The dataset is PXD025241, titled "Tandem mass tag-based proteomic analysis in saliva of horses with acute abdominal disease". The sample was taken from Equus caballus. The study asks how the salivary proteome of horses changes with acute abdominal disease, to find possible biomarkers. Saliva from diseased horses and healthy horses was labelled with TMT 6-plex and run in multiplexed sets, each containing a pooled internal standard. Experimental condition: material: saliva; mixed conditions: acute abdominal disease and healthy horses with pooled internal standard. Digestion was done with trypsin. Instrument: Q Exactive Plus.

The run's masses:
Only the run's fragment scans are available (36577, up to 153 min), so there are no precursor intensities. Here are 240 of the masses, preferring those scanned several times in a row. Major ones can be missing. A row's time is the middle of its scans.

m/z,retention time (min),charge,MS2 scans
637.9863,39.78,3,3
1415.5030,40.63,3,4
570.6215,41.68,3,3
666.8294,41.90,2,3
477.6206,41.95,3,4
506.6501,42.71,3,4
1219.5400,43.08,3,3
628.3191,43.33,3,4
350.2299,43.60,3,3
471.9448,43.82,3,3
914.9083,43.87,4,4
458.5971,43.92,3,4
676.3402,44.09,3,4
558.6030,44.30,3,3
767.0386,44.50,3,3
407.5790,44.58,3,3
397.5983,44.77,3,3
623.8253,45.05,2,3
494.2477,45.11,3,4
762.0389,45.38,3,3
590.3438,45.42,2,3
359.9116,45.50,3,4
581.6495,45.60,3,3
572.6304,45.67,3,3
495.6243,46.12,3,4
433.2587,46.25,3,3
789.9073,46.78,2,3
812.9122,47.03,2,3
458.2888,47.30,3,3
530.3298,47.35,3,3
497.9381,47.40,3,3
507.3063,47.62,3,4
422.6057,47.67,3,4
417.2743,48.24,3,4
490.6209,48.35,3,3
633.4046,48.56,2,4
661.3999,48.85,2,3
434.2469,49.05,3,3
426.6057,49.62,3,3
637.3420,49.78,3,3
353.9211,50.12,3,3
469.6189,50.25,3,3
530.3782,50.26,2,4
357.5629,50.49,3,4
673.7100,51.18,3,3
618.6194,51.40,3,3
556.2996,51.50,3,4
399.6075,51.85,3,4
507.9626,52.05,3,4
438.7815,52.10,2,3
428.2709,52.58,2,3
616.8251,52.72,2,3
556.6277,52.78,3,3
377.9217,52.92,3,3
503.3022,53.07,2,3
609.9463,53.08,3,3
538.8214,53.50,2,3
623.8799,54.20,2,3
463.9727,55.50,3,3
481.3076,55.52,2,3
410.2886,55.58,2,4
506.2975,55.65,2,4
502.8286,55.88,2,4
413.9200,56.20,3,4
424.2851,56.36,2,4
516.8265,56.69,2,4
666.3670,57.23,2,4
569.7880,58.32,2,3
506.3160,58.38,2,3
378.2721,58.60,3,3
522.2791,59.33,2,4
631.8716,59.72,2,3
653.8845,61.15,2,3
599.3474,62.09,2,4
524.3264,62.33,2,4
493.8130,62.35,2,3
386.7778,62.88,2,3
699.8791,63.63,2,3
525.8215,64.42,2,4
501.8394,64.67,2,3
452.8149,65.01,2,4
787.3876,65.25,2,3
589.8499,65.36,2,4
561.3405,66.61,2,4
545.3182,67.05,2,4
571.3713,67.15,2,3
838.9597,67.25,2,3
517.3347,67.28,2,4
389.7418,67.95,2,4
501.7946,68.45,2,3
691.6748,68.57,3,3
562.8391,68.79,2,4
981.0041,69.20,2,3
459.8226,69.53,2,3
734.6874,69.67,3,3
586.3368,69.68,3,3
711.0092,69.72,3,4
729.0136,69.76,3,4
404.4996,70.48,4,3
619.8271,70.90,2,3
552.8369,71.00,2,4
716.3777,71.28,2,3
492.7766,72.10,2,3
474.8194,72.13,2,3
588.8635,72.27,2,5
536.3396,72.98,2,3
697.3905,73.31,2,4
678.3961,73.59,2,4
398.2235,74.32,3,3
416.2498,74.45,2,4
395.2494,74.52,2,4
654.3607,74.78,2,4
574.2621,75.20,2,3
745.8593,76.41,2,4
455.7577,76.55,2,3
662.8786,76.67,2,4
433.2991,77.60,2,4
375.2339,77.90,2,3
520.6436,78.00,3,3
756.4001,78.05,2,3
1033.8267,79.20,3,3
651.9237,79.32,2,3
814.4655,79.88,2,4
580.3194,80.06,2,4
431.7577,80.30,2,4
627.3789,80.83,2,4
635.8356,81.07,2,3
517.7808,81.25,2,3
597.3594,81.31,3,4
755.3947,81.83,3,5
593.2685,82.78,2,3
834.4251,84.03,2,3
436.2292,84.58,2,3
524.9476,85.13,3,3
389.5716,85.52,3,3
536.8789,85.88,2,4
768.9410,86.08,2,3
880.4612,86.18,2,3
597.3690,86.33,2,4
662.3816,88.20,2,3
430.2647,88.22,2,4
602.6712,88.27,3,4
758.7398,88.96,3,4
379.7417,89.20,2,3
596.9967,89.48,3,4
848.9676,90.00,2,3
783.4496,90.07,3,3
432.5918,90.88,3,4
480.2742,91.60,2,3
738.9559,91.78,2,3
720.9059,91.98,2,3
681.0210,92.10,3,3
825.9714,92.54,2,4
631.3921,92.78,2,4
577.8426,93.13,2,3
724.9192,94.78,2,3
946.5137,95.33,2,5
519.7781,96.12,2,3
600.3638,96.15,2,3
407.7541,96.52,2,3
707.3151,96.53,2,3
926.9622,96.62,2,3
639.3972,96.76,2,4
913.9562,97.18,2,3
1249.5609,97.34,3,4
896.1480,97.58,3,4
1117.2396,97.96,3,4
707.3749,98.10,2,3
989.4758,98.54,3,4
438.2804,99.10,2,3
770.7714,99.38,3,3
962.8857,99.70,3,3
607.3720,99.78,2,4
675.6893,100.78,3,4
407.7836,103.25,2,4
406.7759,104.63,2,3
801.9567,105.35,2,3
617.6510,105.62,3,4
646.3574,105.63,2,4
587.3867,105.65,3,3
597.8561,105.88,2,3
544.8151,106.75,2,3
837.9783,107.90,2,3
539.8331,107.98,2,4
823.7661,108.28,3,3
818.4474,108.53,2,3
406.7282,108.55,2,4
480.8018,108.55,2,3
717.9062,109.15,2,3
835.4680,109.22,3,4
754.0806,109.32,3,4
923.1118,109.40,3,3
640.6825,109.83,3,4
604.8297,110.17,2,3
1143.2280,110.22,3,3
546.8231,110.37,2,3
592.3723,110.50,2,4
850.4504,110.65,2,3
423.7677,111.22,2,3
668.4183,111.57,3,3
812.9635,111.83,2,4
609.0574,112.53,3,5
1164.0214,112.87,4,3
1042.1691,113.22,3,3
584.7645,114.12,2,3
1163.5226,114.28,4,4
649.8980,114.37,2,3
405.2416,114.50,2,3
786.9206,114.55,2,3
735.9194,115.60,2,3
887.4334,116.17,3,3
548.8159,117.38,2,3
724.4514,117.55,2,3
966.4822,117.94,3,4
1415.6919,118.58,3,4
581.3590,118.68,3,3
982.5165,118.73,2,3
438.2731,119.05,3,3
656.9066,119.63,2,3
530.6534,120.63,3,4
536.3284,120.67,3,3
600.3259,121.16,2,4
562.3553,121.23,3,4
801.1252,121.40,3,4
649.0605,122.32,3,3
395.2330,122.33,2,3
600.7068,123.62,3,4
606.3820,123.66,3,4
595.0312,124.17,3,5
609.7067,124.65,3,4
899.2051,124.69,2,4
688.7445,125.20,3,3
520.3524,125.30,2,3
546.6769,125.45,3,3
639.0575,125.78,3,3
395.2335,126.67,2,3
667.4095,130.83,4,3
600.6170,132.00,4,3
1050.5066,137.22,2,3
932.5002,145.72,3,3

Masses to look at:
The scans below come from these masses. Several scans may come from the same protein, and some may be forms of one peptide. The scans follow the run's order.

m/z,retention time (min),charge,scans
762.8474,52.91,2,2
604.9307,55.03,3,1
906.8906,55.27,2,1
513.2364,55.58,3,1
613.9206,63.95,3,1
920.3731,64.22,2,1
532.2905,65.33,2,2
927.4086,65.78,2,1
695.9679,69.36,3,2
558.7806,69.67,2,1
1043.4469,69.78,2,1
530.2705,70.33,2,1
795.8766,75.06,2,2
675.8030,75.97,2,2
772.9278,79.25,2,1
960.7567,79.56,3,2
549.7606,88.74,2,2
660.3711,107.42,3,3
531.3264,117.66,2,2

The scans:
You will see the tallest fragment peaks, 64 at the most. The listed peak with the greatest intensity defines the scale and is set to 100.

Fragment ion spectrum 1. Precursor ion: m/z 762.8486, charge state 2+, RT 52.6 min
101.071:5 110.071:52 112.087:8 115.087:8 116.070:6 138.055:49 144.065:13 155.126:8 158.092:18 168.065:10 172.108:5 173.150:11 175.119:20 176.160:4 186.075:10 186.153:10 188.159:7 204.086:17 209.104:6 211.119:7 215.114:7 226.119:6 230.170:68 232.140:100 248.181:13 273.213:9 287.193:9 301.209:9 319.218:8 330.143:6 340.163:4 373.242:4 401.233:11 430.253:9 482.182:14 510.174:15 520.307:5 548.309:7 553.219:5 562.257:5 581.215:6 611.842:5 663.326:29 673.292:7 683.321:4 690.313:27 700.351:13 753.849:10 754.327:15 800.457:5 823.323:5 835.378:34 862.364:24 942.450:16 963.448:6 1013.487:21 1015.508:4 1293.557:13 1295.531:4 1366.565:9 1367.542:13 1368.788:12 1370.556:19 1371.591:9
Sequence: (tmt)-GNFDGDQTNDGR - firm, 99%
Source protein: Fc gamma binding protein (FCGBP, A0A3Q2I7S8)
Ions assigned:
- 101.071: Imm-Q
- 112.087: Imm-R-NH3
- 158.092: y1-NH3
- 175.119: y1
- 215.114: y2-NH3
- 230.170: tag ion
- 232.140: y2
- 287.193: b1
- 330.143: y3-NH3
- 373.242: a2
- 401.233: b2
- 520.307: a3
- 548.309: b3
- 562.257: y5
- 663.326: b4
- 673.292: y6-NH3
- 690.313: y6
- 753.849: prec-H2O++
- 754.327: prec-NH3++
- 835.378: b6
- 862.364: y8
- 963.448: b7
- 1293.557: b10

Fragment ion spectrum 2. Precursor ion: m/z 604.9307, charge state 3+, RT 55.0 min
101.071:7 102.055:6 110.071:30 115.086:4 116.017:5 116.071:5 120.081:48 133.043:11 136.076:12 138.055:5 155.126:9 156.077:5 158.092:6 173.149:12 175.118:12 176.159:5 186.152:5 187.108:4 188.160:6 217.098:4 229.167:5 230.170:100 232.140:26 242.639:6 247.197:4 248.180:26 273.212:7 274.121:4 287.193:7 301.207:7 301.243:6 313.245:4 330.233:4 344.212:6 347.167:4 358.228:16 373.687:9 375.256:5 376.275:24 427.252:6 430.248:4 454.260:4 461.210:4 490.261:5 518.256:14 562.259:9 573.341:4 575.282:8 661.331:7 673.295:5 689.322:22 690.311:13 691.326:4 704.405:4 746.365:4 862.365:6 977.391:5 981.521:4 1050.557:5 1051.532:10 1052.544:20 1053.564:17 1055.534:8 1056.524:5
Against scan 1, this peptide measures about 288.09 Da heavier. Recurring here: scan 1's b1, y1, y2, y5, y6 and y8. Shifted by that mass: that scan's b2 to 689.322 (b5 here).
Sequence: (tmt)-GAC(cam)GNFDGDQTNDGR - firm, 99%
Source protein: Fc gamma binding protein (FCGBP, A0A3Q2I7S8)
Ions assigned:
- 101.071: Imm-Q
- 120.081: Imm-F
- 133.043: Imm-C(cam)
- 158.092: y1-NH3
- 175.118: y1
- 230.170: tag ion
- 232.140: y2
- 287.193: b1
- 330.233: a2
- 347.167: y3
- 358.228: b2
- 461.210: y4
- 490.261: a3
- 518.256: b3
- 562.259: y5
- 575.282: b4
- 661.331: a5
- 673.295: y6-NH3
- 689.322: b5
- 690.311: y6
- 862.365: y8
- 977.391: y9

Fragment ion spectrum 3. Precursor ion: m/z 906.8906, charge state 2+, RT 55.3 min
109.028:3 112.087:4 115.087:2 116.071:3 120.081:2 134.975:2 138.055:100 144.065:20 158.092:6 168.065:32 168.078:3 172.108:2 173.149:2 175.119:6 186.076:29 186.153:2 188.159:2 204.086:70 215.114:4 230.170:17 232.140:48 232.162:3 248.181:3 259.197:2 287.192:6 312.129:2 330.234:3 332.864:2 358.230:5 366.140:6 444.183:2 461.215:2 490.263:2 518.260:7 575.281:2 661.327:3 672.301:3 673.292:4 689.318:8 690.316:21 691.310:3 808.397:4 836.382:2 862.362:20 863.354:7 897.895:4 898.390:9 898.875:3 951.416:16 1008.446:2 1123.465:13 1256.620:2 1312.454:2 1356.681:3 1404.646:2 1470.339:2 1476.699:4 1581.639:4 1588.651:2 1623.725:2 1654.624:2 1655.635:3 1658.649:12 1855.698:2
The same neutral mass as scan 2, in a different charge state and at about the same time. Shared peaks include that scan's b3, b4, b5, y1, y2, y4, y6 and y8.
Sequence: (tmt)-GAC(cam)GNFDGDQTNDGR - firm, 99%
Source protein: Fc gamma binding protein (FCGBP, A0A3Q2I7S8)
Ions assigned:
- 112.087: Imm-R-NH3
- 120.081: Imm-F
- 158.092: y1-NH3
- 175.119: y1
- 215.114: y2-NH3
- 230.170: tag ion
- 232.140: y2
- 259.197: a1
- 287.192: b1
- 330.234: a2
- 358.230: b2
- 444.183: y4-NH3
- 461.215: y4
- 490.263: a3
- 518.260: b3
- 575.281: b4
- 661.327: a5
- 672.301: b5-NH3
- 673.292: y6-NH3
- 689.318: b5
- 690.316: y6
- 808.397: a6
- 836.382: b6
- 862.362: y8
- 897.895: prec-H2O++
- 898.390: prec-NH3++
- 951.416: b7
- 1008.446: b8
- 1123.465: b9
- 1581.639: b13

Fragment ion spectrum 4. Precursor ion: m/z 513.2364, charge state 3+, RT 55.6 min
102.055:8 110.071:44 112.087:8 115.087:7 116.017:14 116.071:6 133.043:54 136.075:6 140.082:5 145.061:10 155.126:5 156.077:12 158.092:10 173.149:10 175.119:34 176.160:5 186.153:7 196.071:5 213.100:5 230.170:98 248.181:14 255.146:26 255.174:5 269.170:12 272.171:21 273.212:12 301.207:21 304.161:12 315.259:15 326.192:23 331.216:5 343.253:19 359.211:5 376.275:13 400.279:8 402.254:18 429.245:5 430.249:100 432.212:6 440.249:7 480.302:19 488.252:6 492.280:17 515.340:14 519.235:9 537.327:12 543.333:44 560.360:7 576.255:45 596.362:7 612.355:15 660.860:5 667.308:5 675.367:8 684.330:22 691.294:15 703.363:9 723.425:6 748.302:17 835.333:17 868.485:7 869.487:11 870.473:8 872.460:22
Sequence: (tmt)-AELC(cam)SGDGSC(cam)PR - firm, 99%
Source protein: WAP domain-containing protein (F6VSH5)
Ions assigned:
- 102.055: Imm-E
- 112.087: Imm-R-NH3
- 133.043: Imm-C(cam)
- 158.092: y1-NH3
- 175.119: y1
- 230.170: tag ion
- 255.146: y2-NH3
- 272.171: y2
- 273.212: a1
- 301.207: b1
- 402.254: a2
- 430.249: b2
- 515.340: a3
- 519.235: y4
- 543.333: b3
- 576.255: y5
- 675.367: a4
- 703.363: b4
- 748.302: y7
- 835.333: y8

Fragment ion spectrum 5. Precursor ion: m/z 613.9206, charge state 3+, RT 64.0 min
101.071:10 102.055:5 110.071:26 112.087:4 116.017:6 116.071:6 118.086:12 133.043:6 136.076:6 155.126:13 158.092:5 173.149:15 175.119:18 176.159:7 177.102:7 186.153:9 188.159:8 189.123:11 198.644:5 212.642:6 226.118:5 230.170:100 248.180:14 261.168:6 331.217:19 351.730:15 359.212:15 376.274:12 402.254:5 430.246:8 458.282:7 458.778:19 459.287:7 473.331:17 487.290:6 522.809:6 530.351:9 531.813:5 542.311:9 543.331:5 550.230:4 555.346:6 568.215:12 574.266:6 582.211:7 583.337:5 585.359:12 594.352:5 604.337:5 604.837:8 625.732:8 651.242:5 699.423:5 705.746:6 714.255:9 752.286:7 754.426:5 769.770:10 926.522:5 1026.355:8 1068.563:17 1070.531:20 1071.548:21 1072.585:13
Sequence: (tmt)-C(cam)C(cam)SN(deam)GC(cam)GHSC(cam)QIAV - good, 85%
Source protein: WAP domain-containing protein (F6VSH5)
Ions assigned:
- 101.071: Imm-Q
- 110.071: Imm-H
- 118.086: y1
- 133.043: Imm-C(cam)
- 189.123: y2
- 230.170: tag ion
- 550.230: b2
- 582.211: b8++
- 625.732: b9++
- 705.746: b10++
- 752.286: b4
- 769.770: b11++
- 1026.355: b7

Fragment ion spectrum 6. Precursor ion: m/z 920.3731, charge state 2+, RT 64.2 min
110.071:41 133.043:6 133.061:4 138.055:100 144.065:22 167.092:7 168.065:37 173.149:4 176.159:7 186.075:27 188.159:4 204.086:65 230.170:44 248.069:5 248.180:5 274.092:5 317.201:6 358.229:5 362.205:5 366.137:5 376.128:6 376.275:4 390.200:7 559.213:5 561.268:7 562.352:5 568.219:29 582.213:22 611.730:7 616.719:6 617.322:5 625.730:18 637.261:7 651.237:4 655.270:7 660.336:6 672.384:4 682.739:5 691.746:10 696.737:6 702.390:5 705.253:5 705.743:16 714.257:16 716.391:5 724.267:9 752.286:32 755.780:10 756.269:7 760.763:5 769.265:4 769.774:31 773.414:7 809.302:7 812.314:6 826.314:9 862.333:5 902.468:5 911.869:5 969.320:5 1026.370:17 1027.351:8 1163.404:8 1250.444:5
Same neutral mass as scan 5, in a different charge state and at about the same time. Shared peaks include that scan's b4, b7, b8++, b9++, b10++ and b11++.
Sequence: (tmt)-C(cam)C(cam)SN(deam)GC(cam)GHSC(cam)QIAV - firm, 99%
Source protein: WAP domain-containing protein (F6VSH5)
Ions assigned:
- 110.071: Imm-H
- 133.043: Imm-C(cam)
- 230.170: tag ion
- 362.205: a1
- 376.128: internal-SC(cam)Q
- 390.200: b1
- 582.213: b8++
- 616.719: b9-H2O++
- 625.730: b9++
- 637.261: b3
- 696.737: b10-H2O++
- 705.743: b10++
- 752.286: b4
- 760.763: b11-H2O++
- 769.774: b11++
- 809.302: b5
- 826.314: b12++
- 911.869: prec-NH3++
- 1026.370: b7
- 1163.404: b8
- 1250.444: b9

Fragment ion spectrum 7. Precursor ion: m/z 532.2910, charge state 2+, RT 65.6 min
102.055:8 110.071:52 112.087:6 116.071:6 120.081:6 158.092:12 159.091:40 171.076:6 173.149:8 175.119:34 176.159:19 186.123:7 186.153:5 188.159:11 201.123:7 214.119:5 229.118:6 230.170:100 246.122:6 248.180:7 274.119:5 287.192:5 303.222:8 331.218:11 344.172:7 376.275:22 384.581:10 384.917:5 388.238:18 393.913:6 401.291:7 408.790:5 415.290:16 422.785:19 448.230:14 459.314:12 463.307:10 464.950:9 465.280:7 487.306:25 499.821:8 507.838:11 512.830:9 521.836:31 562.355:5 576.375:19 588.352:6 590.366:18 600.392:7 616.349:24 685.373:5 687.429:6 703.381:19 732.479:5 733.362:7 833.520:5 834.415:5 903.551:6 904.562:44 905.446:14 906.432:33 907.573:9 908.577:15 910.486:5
Sequence: (tmt)-TGVESWR - firm, 98%
Source protein: Fc gamma binding protein (FCGBP, A0A3Q2I7S8)
Ions assigned:
- 102.055: Imm-E
- 112.087: Imm-R-NH3
- 158.092: y1-NH3
- 159.091: Imm-W
- 175.119: y1
- 230.170: tag ion
- 303.222: a1
- 331.218: b1
- 344.172: y2-NH3
- 388.238: b2
- 448.230: y3
- 459.314: a3
- 487.306: b3
- 588.352: a4
- 616.349: b4
- 685.373: b5-H2O
- 703.381: b5
- 733.362: y6

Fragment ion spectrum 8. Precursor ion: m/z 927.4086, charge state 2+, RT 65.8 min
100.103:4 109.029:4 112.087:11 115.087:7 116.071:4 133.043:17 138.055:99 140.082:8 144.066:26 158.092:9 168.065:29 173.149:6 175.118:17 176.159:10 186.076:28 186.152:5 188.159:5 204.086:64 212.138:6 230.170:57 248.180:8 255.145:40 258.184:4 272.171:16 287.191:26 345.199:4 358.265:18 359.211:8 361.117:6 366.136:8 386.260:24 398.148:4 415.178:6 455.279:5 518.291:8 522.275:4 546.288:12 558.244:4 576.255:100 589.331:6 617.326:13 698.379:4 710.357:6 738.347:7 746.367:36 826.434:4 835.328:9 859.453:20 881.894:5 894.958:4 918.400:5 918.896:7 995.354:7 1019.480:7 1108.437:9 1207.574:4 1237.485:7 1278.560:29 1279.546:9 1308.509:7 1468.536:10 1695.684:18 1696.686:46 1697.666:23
Compared with scan 4, the neutral mass is about 316.12 Da heavier. Recurring here: that scan's y1, y2, y5 and y8. Moved by the same mass: that scan's b1 to 617.326 (b4 here), b2 to 746.367 (b5 here), b3 to 859.453 (b6 here), b4 to 1019.480 (b7 here).
Sequence: (tmt)-GVC(cam)AELC(cam)SGDGSC(cam)PR - firm, 99%
Source protein: WAP domain-containing protein (F6VSH5)
Ions assigned:
- 112.087: Imm-R-NH3
- 133.043: Imm-C(cam)
- 158.092: y1-NH3
- 175.118: y1
- 230.170: tag ion
- 255.145: y2-NH3
- 272.171: y2
- 287.191: b1
- 358.265: a2
- 361.117: internal-C(cam)AE
- 366.136: y7-NH3++
- 386.260: b2
- 415.178: y3-NH3
- 518.291: a3
- 546.288: b3
- 558.244: y5-H2O
- 576.255: y5
- 589.331: a4
- 617.326: b4
- 746.367: b5
- 835.328: y8
- 859.453: b6
- 918.400: prec-H2O++
- 918.896: prec-NH3++
- 995.354: y9
- 1019.480: b7
- 1108.437: y10
- 1237.485: y11
- 1278.560: b10
- 1308.509: y12
- 1468.536: y13

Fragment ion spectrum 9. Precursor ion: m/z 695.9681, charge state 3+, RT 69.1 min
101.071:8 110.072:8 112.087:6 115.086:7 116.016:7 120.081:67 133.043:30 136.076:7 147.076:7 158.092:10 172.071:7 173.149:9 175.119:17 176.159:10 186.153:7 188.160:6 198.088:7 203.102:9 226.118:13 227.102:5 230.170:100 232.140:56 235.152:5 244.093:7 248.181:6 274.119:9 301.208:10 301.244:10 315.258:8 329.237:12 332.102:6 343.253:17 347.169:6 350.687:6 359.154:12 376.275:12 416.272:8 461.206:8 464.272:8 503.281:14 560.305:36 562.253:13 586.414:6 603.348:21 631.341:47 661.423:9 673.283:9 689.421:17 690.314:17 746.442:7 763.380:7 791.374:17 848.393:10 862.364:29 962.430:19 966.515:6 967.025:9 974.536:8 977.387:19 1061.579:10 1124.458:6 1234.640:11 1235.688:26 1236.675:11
Compared with scan 2, the neutral mass is about 273.11 Da heavier. Recurring here: scan 2's y1, y2, y3, y4, y5, y6, y8 and y9. Shifted by that mass: that scan's b1 to 560.305 (b3 here), b2 to 631.341 (b4 here), b3 to 791.374 (b5 here), b4 to 848.393 (b6 here), b5 to 962.430 (b7 here).
Sequence: (tmt)-LC(cam)GAC(cam)GNFDGDQTNDGR - firm, 99%
Source protein: Fc gamma binding protein (FCGBP, A0A3Q2I7S8)
Ions assigned:
- 101.071: Imm-Q
- 112.087: Imm-R-NH3
- 120.081: Imm-F
- 133.043: Imm-C(cam)
- 158.092: y1-NH3
- 172.071: internal-GN
- 175.119: y1
- 230.170: tag ion
- 232.140: y2
- 244.093: internal-DQ
- 315.258: a1
- 332.102: internal-C(cam)GN
- 343.253: b1
- 347.169: y3
- 461.206: y4
- 503.281: b2
- 560.305: b3
- 562.253: y5
- 603.348: a4
- 631.341: b4
- 673.283: y6-NH3
- 690.314: y6
- 763.380: a5
- 791.374: b5
- 848.393: b6
- 862.364: y8
- 962.430: b7
- 977.387: y9
- 1124.458: y10

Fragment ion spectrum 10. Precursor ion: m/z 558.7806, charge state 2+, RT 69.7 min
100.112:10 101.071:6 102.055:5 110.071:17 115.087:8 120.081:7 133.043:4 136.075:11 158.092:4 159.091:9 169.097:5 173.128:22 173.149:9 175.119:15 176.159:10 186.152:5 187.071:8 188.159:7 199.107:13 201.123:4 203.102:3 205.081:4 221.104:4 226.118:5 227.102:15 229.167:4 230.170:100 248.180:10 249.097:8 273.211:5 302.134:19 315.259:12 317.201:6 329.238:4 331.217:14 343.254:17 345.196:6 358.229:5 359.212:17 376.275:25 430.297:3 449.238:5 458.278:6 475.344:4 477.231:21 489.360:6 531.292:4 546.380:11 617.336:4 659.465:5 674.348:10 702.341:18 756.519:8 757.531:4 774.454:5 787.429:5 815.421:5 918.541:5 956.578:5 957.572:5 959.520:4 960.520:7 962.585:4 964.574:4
Sequence: (tmt)-SC(cam)PQLPEG - fair, 70%
Source protein: WAP domain-containing protein (F6VSH5), if the peptide is right
Ions assigned:
- 101.071: Imm-Q
- 102.055: Imm-E
- 133.043: Imm-C(cam)
- 187.071: y2-H2O
- 205.081: y2
- 230.170: tag ion
- 302.134: y3
- 317.201: b1
- 449.238: a2
- 477.231: b2
- 674.348: a4
- 702.341: b4
- 787.429: a5
- 815.421: b5

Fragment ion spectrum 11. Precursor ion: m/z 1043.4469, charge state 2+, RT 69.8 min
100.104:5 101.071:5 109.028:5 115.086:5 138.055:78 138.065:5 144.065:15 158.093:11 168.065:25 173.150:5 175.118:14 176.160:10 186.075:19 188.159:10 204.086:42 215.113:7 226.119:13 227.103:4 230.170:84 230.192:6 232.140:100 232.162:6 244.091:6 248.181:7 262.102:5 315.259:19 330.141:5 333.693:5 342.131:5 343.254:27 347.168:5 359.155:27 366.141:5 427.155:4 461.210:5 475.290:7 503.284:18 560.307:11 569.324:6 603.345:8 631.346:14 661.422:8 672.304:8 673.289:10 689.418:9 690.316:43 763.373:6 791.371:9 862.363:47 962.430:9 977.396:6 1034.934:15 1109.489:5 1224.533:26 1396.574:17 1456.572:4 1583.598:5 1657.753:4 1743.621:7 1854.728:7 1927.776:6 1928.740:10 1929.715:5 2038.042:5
Same neutral mass as scan 9, in a different charge state. The peaks in common include that scan's b7, y1, y2, y3, y4, y6, y8 and y9.
Sequence: (tmt)-LC(cam)GAC(cam)GNFDGDQTNDGR - firm, 99%
Source protein: Fc gamma binding protein (FCGBP, A0A3Q2I7S8)
Ions assigned:
- 101.071: Imm-Q
- 158.093: y1-NH3
- 175.118: y1
- 215.113: y2-NH3
- 230.170: tag ion
- 232.140: y2
- 244.091: internal-DQ
- 315.259: a1
- 330.141: y3-NH3
- 343.254: b1
- 347.168: y3
- 461.210: y4
- 475.290: a2
- 503.284: b2
- 560.307: b3
- 603.345: a4
- 631.346: b4
- 672.304: y6-H2O
- 673.289: y6-NH3
- 690.316: y6
- 763.373: a5
- 791.371: b5
- 862.363: y8
- 962.430: b7
- 977.396: y9
- 1034.934: prec-NH3++
- 1109.489: b8
- 1224.533: b9
- 1396.574: b11
- 1583.598: y15
- 1743.621: y16
- 1854.728: b15

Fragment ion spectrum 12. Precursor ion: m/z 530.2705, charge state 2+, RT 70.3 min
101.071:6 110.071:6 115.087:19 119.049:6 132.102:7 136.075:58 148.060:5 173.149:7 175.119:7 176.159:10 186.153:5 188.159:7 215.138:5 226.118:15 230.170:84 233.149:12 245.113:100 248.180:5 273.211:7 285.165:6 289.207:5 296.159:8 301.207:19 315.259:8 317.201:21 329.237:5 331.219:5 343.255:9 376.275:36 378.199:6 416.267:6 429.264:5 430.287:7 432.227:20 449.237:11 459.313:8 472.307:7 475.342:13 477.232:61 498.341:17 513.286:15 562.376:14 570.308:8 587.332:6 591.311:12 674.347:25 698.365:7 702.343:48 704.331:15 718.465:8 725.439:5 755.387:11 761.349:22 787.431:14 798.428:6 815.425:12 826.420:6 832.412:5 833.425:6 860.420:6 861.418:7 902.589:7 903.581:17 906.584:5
Sequence: (tmt)-SC(cam)PQLPE - good, 95%
Source protein: WAP domain-containing protein (F6VSH5)
Ions assigned:
- 101.071: Imm-Q
- 148.060: y1
- 230.170: tag ion
- 245.113: y2
- 289.207: a1
- 317.201: b1
- 449.237: a2
- 477.232: b2
- 674.347: a4
- 702.343: b4
- 787.431: a5
- 815.425: b5

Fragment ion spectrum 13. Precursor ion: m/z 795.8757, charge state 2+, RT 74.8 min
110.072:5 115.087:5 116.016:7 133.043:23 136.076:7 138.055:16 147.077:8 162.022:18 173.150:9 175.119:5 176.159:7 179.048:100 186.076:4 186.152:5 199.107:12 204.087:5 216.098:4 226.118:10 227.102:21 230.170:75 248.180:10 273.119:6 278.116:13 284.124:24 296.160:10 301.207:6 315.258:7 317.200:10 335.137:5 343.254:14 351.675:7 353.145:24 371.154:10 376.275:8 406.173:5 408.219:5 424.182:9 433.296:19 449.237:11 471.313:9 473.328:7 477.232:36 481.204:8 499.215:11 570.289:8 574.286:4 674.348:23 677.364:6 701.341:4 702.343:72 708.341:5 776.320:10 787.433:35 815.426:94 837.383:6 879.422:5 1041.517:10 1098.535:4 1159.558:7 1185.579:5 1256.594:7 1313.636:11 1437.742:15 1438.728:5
Relative to scan 12, the neutral mass is about 531.21 Da heavier. The peaks in common include scan 12's b1, b2, b4 and b5. Shifted by that mass: that scan's y2 to 776.320 (y8 here).
Sequence: (tmt)-SC(cam)PQLPEGSAGVC(cam) - firm, 99%
Source protein: WAP domain-containing protein (F6VSH5)
Ions assigned:
- 133.043: Imm-C(cam)
- 179.048: y1
- 199.107: internal-PE-CO
- 216.098: internal-GSA
- 226.118: internal-PQ
- 227.102: internal-PE
- 230.170: tag ion
- 273.119: internal-GSAG
- 278.116: y2
- 284.124: internal-PEG
- 317.200: b1
- 335.137: y3
- 371.154: internal-PEGS
- 406.173: y4
- 449.237: a2
- 477.232: b2
- 499.215: internal-PEGSAG
- 574.286: b3
- 674.348: a4
- 702.343: b4
- 776.320: y8
- 787.433: a5
- 815.426: b5
- 1041.517: b7
- 1098.535: b8
- 1185.579: b9
- 1256.594: b10
- 1313.636: b11

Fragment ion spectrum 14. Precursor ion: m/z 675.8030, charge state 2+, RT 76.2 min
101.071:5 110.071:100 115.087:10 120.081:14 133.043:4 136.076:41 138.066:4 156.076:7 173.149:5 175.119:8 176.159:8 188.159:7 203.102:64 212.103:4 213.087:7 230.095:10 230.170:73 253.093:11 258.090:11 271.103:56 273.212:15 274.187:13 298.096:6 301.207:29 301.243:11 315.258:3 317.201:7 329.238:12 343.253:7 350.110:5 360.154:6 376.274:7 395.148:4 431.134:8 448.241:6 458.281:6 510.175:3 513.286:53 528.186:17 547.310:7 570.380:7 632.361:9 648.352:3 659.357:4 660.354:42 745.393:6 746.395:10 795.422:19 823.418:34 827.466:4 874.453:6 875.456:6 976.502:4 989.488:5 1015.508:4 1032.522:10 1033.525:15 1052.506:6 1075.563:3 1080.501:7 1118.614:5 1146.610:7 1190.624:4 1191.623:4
Sequence: (tmt)-APDFYPC(cam)HD - firm, 99%
Source protein: Fc gamma binding protein (FCGBP, A0A3Q2I7S8)
Ions assigned:
- 110.071: Imm-H
- 120.081: Imm-F
- 133.043: Imm-C(cam)
- 136.076: Imm-Y
- 213.087: internal-PD
- 230.095: internal-PC(cam)-CO
- 230.170: tag ion
- 253.093: y2-H2O
- 258.090: internal-PC(cam)
- 271.103: y2
- 273.212: a1
- 298.096: internal-C(cam)H
- 301.207: b1
- 360.154: internal-PDF
- 395.148: internal-PC(cam)H
- 431.134: y3
- 510.175: y4-H2O
- 513.286: b3
- 528.186: y4
- 632.361: a4
- 660.354: b4
- 795.422: a5
- 823.418: b5
- 1052.506: a7
- 1080.501: b7

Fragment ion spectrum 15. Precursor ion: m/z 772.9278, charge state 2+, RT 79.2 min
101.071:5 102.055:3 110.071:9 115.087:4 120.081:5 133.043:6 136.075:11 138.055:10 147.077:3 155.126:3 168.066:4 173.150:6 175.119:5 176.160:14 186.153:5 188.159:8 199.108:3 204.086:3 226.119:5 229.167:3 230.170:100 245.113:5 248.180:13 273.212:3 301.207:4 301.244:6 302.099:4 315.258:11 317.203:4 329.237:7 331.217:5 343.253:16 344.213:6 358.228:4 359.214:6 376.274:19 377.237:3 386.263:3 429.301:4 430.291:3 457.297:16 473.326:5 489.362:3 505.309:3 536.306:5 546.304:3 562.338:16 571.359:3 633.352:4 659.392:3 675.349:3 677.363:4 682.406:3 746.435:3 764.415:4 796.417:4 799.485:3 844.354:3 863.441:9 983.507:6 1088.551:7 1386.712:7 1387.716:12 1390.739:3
Sequence: (tmt)-LNPQWDGEK(tmt) - firm, 99%
Source protein: Lactoperoxidase (LPO, F7C3Z3)
Ions assigned:
- 101.071: Imm-Q
- 102.055: Imm-E
- 230.170: tag ion
- 302.099: internal-DGE
- 315.258: a1
- 343.253: b1
- 376.274: y1
- 429.301: a2
- 457.297: b2
- 562.338: y3
- 677.363: y4
- 682.406: b4
- 764.415: prec-NH3++
- 863.441: y5
- 983.507: b6
- 1088.551: y7

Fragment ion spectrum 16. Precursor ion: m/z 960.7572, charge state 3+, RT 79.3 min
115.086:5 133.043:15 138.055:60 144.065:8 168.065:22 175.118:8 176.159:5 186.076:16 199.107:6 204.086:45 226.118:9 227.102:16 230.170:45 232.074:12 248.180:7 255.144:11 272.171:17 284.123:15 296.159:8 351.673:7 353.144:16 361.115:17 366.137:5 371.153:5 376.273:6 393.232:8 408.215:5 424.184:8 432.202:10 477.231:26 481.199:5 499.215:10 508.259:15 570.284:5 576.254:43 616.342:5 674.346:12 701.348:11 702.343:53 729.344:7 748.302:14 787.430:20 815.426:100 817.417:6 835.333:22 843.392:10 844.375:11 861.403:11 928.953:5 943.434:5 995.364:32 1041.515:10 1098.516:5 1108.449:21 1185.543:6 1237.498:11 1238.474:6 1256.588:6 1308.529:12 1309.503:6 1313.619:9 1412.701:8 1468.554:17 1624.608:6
Compared with scan 8, this peptide measures about 1026.45 Da heavier. The peaks in common include scan 8's y2, y5, y8, y9, y10, y11, y12 and y13. Shifted by that mass: that scan's b2 to 1412.701 (b12 here).
Sequence: (tmt)-SC(cam)PQLPEGSAGVC(cam)AELC(cam)SGDGSC(cam)PR - firm, 99%
Source protein: WAP domain-containing protein (F6VSH5)
Ions assigned:
- 133.043: Imm-C(cam)
- 175.118: y1
- 199.107: internal-PE-CO
- 226.118: internal-PQ
- 227.102: internal-PE
- 230.170: tag ion
- 232.074: internal-C(cam)A
- 255.144: y2-NH3
- 272.171: y2
- 284.123: internal-PEG
- 361.115: internal-C(cam)AE
- 371.153: internal-PEGS
- 432.202: y3
- 477.231: b2
- 499.215: internal-PEGSAG
- 576.254: y5
- 674.346: a4
- 702.343: b4
- 748.302: y7
- 787.430: a5
- 815.426: b5
- 835.333: y8
- 995.364: y9
- 1041.515: b7
- 1108.449: y10
- 1237.498: y11
- 1308.529: y12
- 1412.701: b12
- 1468.554: y13

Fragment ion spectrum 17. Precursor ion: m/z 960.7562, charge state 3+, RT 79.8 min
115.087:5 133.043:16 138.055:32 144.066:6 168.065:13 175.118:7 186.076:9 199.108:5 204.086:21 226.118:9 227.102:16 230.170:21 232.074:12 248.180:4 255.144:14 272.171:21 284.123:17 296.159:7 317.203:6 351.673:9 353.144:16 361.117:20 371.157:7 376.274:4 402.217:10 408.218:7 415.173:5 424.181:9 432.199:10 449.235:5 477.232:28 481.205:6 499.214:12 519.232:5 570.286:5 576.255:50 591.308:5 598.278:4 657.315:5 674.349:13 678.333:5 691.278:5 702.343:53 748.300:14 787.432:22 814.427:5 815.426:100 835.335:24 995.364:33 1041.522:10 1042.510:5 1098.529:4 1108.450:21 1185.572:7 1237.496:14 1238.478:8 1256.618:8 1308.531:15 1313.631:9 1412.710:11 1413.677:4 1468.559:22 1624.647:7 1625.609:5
Same precursor as scan 16. Shared peaks include that scan's y5, y7, y8, y9, y10, y11, y12 and y13.
Sequence: (tmt)-SC(cam)PQLPEGSAGVC(cam)AELC(cam)SGDGSC(cam)PR - firm, 99%
Source protein: WAP domain-containing protein (F6VSH5)
Ions assigned:
- 133.043: Imm-C(cam)
- 175.118: y1
- 199.108: internal-PE-CO
- 226.118: internal-PQ
- 227.102: internal-PE
- 230.170: tag ion
- 232.074: internal-C(cam)A
- 255.144: y2-NH3
- 272.171: y2
- 284.123: internal-PEG
- 317.203: b1
- 361.117: internal-C(cam)AE
- 371.157: internal-PEGS
- 415.173: y3-NH3
- 432.199: y3
- 449.235: a2
- 477.232: b2
- 499.214: internal-PEGSAG
- 519.232: y4
- 576.255: y5
- 674.349: a4
- 691.278: y6
- 702.343: b4
- 748.300: y7
- 787.432: a5
- 815.426: b5
- 835.335: y8
- 995.364: y9
- 1041.522: b7
- 1108.450: y10
- 1185.572: b9
- 1237.496: y11
- 1256.618: b10
- 1308.531: y12
- 1313.631: b11
- 1412.710: b12
- 1468.559: y13
- 1624.647: y15

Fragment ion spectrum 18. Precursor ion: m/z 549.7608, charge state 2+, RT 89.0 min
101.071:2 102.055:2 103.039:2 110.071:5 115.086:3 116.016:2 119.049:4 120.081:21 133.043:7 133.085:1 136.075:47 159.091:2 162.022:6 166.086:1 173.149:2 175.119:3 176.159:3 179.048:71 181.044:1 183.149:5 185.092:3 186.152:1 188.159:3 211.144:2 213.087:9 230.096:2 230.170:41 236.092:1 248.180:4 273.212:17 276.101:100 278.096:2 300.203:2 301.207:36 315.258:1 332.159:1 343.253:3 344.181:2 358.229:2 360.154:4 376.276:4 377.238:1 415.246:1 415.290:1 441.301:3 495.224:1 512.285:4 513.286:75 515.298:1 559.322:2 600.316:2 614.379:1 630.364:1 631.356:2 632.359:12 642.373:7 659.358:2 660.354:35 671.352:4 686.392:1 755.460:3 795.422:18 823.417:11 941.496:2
Relative to scan 14, the neutral mass is about 252.08 Da lighter. The peaks in common include that scan's b1, b3, b4 and b5. Shifted by that mass: that scan's y3 to 179.048 (y1 here), y4 to 276.101 (y2 here).
Sequence: (tmt)-APDFYPC(cam) - good, 90%
Source protein: Fc gamma binding protein (FCGBP, A0A3Q2I7S8)
Ions assigned:
- 120.081: Imm-F
- 133.043: Imm-C(cam)
- 136.075: Imm-Y
- 179.048: y1
- 185.092: internal-PD-CO
- 213.087: internal-PD
- 230.170: tag ion
- 273.212: a1
- 276.101: y2
- 301.207: b1
- 360.154: internal-PDF
- 513.286: b3
- 632.359: a4
- 660.354: b4
- 795.422: a5
- 823.417: b5

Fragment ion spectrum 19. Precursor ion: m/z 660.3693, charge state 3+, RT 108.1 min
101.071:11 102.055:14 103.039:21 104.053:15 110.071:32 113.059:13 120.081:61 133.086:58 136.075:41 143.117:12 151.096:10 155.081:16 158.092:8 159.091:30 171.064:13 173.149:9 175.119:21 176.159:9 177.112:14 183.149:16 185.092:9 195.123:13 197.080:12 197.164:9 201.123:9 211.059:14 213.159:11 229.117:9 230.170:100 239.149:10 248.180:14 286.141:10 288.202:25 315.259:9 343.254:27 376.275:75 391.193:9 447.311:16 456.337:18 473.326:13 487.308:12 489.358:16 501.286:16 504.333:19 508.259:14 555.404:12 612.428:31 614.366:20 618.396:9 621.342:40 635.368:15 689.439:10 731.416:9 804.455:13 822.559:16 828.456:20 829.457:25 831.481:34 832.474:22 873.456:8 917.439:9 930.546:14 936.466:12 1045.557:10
Sequence: (tmt)-DYLPIVLGDEMQK(tmt) - firm, 99%
Source protein: Lactoperoxidase (LPO, F7C3Z3)
Ions assigned:
- 101.071: Imm-Q
- 102.055: Imm-E
- 104.053: Imm-M
- 136.075: Imm-Y
- 230.170: tag ion
- 286.141: internal-LGD
- 376.275: y1
- 487.308: y2-NH3
- 504.333: y2
- 508.259: b2
- 621.342: b3
- 635.368: y3
- 831.481: b5
- 930.546: b6
- 936.466: y6

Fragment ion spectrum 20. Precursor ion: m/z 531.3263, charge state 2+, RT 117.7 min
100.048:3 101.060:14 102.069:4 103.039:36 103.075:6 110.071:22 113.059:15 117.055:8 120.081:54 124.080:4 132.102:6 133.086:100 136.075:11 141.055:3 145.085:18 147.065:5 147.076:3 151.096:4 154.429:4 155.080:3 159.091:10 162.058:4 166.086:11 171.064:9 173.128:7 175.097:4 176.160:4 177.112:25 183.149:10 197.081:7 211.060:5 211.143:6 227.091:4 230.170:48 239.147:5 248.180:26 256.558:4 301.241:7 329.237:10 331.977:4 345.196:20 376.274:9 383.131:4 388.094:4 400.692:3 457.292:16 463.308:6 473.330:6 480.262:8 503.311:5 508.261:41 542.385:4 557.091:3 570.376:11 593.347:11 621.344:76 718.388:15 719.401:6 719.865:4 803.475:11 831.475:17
Against scan 19, this peptide measures about 917.45 Da lighter. Shared peaks include scan 19's b2, b3 and b5.
Sequence: (tmt)-DYLPIVL - good, 95%
Source protein: Lactoperoxidase (LPO, F7C3Z3)
Ions assigned:
- 132.102: y1
- 136.075: Imm-Y
- 230.170: tag ion
- 345.196: b1
- 480.262: a2
- 508.261: b2
- 593.347: a3
- 621.344: b3
- 718.388: b4
- 831.475: b5

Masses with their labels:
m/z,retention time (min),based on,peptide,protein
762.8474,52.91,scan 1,(tmt)-GNFDGDQTNDGR,FCGBP
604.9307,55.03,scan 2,(tmt)-GAC(cam)GNFDGDQTNDGR,FCGBP
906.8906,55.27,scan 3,(tmt)-GAC(cam)GNFDGDQTNDGR,FCGBP
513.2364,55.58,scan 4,(tmt)-AELC(cam)SGDGSC(cam)PR,WAP domain-containing protein (F6VSH5)
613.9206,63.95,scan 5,(tmt)-C(cam)C(cam)SN(deam)GC(cam)GHSC(cam)QIAV,WAP domain-containing protein (F6VSH5)
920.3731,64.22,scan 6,(tmt)-C(cam)C(cam)SN(deam)GC(cam)GHSC(cam)QIAV,WAP domain-containing protein (F6VSH5)
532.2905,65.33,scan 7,(tmt)-TGVESWR,FCGBP
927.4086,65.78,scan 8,(tmt)-GVC(cam)AELC(cam)SGDGSC(cam)PR,WAP domain-containing protein (F6VSH5)
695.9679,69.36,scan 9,(tmt)-LC(cam)GAC(cam)GNFDGDQTNDGR,FCGBP
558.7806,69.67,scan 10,(tmt)-SC(cam)PQLPEG (uncertain),"WAP domain-containing protein (F6VSH5), if the peptide is right"
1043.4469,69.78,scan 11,(tmt)-LC(cam)GAC(cam)GNFDGDQTNDGR,FCGBP
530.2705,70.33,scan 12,(tmt)-SC(cam)PQLPE,WAP domain-containing protein (F6VSH5)
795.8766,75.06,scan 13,(tmt)-SC(cam)PQLPEGSAGVC(cam),WAP domain-containing protein (F6VSH5)
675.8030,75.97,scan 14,(tmt)-APDFYPC(cam)HD,FCGBP
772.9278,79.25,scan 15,(tmt)-LNPQWDGEK(tmt),LPO
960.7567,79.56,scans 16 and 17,(tmt)-SC(cam)PQLPEGSAGVC(cam)AELC(cam)SGDGSC(cam)PR,WAP domain-containing protein (F6VSH5)
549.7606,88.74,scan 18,(tmt)-APDFYPC(cam),FCGBP
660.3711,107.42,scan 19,(tmt)-DYLPIVLGDEMQK(tmt),LPO
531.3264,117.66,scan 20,(tmt)-DYLPIVL,LPO

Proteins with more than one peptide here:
- Scans 1, 2, 3, 7, 9, 11, 14 and 18: 6 peptides of Fc gamma binding protein (FCGBP, A0A3Q2I7S8). These scans cover residues 2665-2681 and 2687-2702 of its 2702 residues.
- Scans 4, 5, 6, 8, 12, 13, 16 and 17: 6 peptides of WAP domain-containing protein (F6VSH5). These scans cover residues 19-43 and 47-60 of its 60 residues. Scan 10 may belong here too.
- Scans 15, 19 and 20: 3 peptides of Lactoperoxidase (LPO, F7C3Z3). These scans cover residues 399-407 and 427-439 of its 711 residues.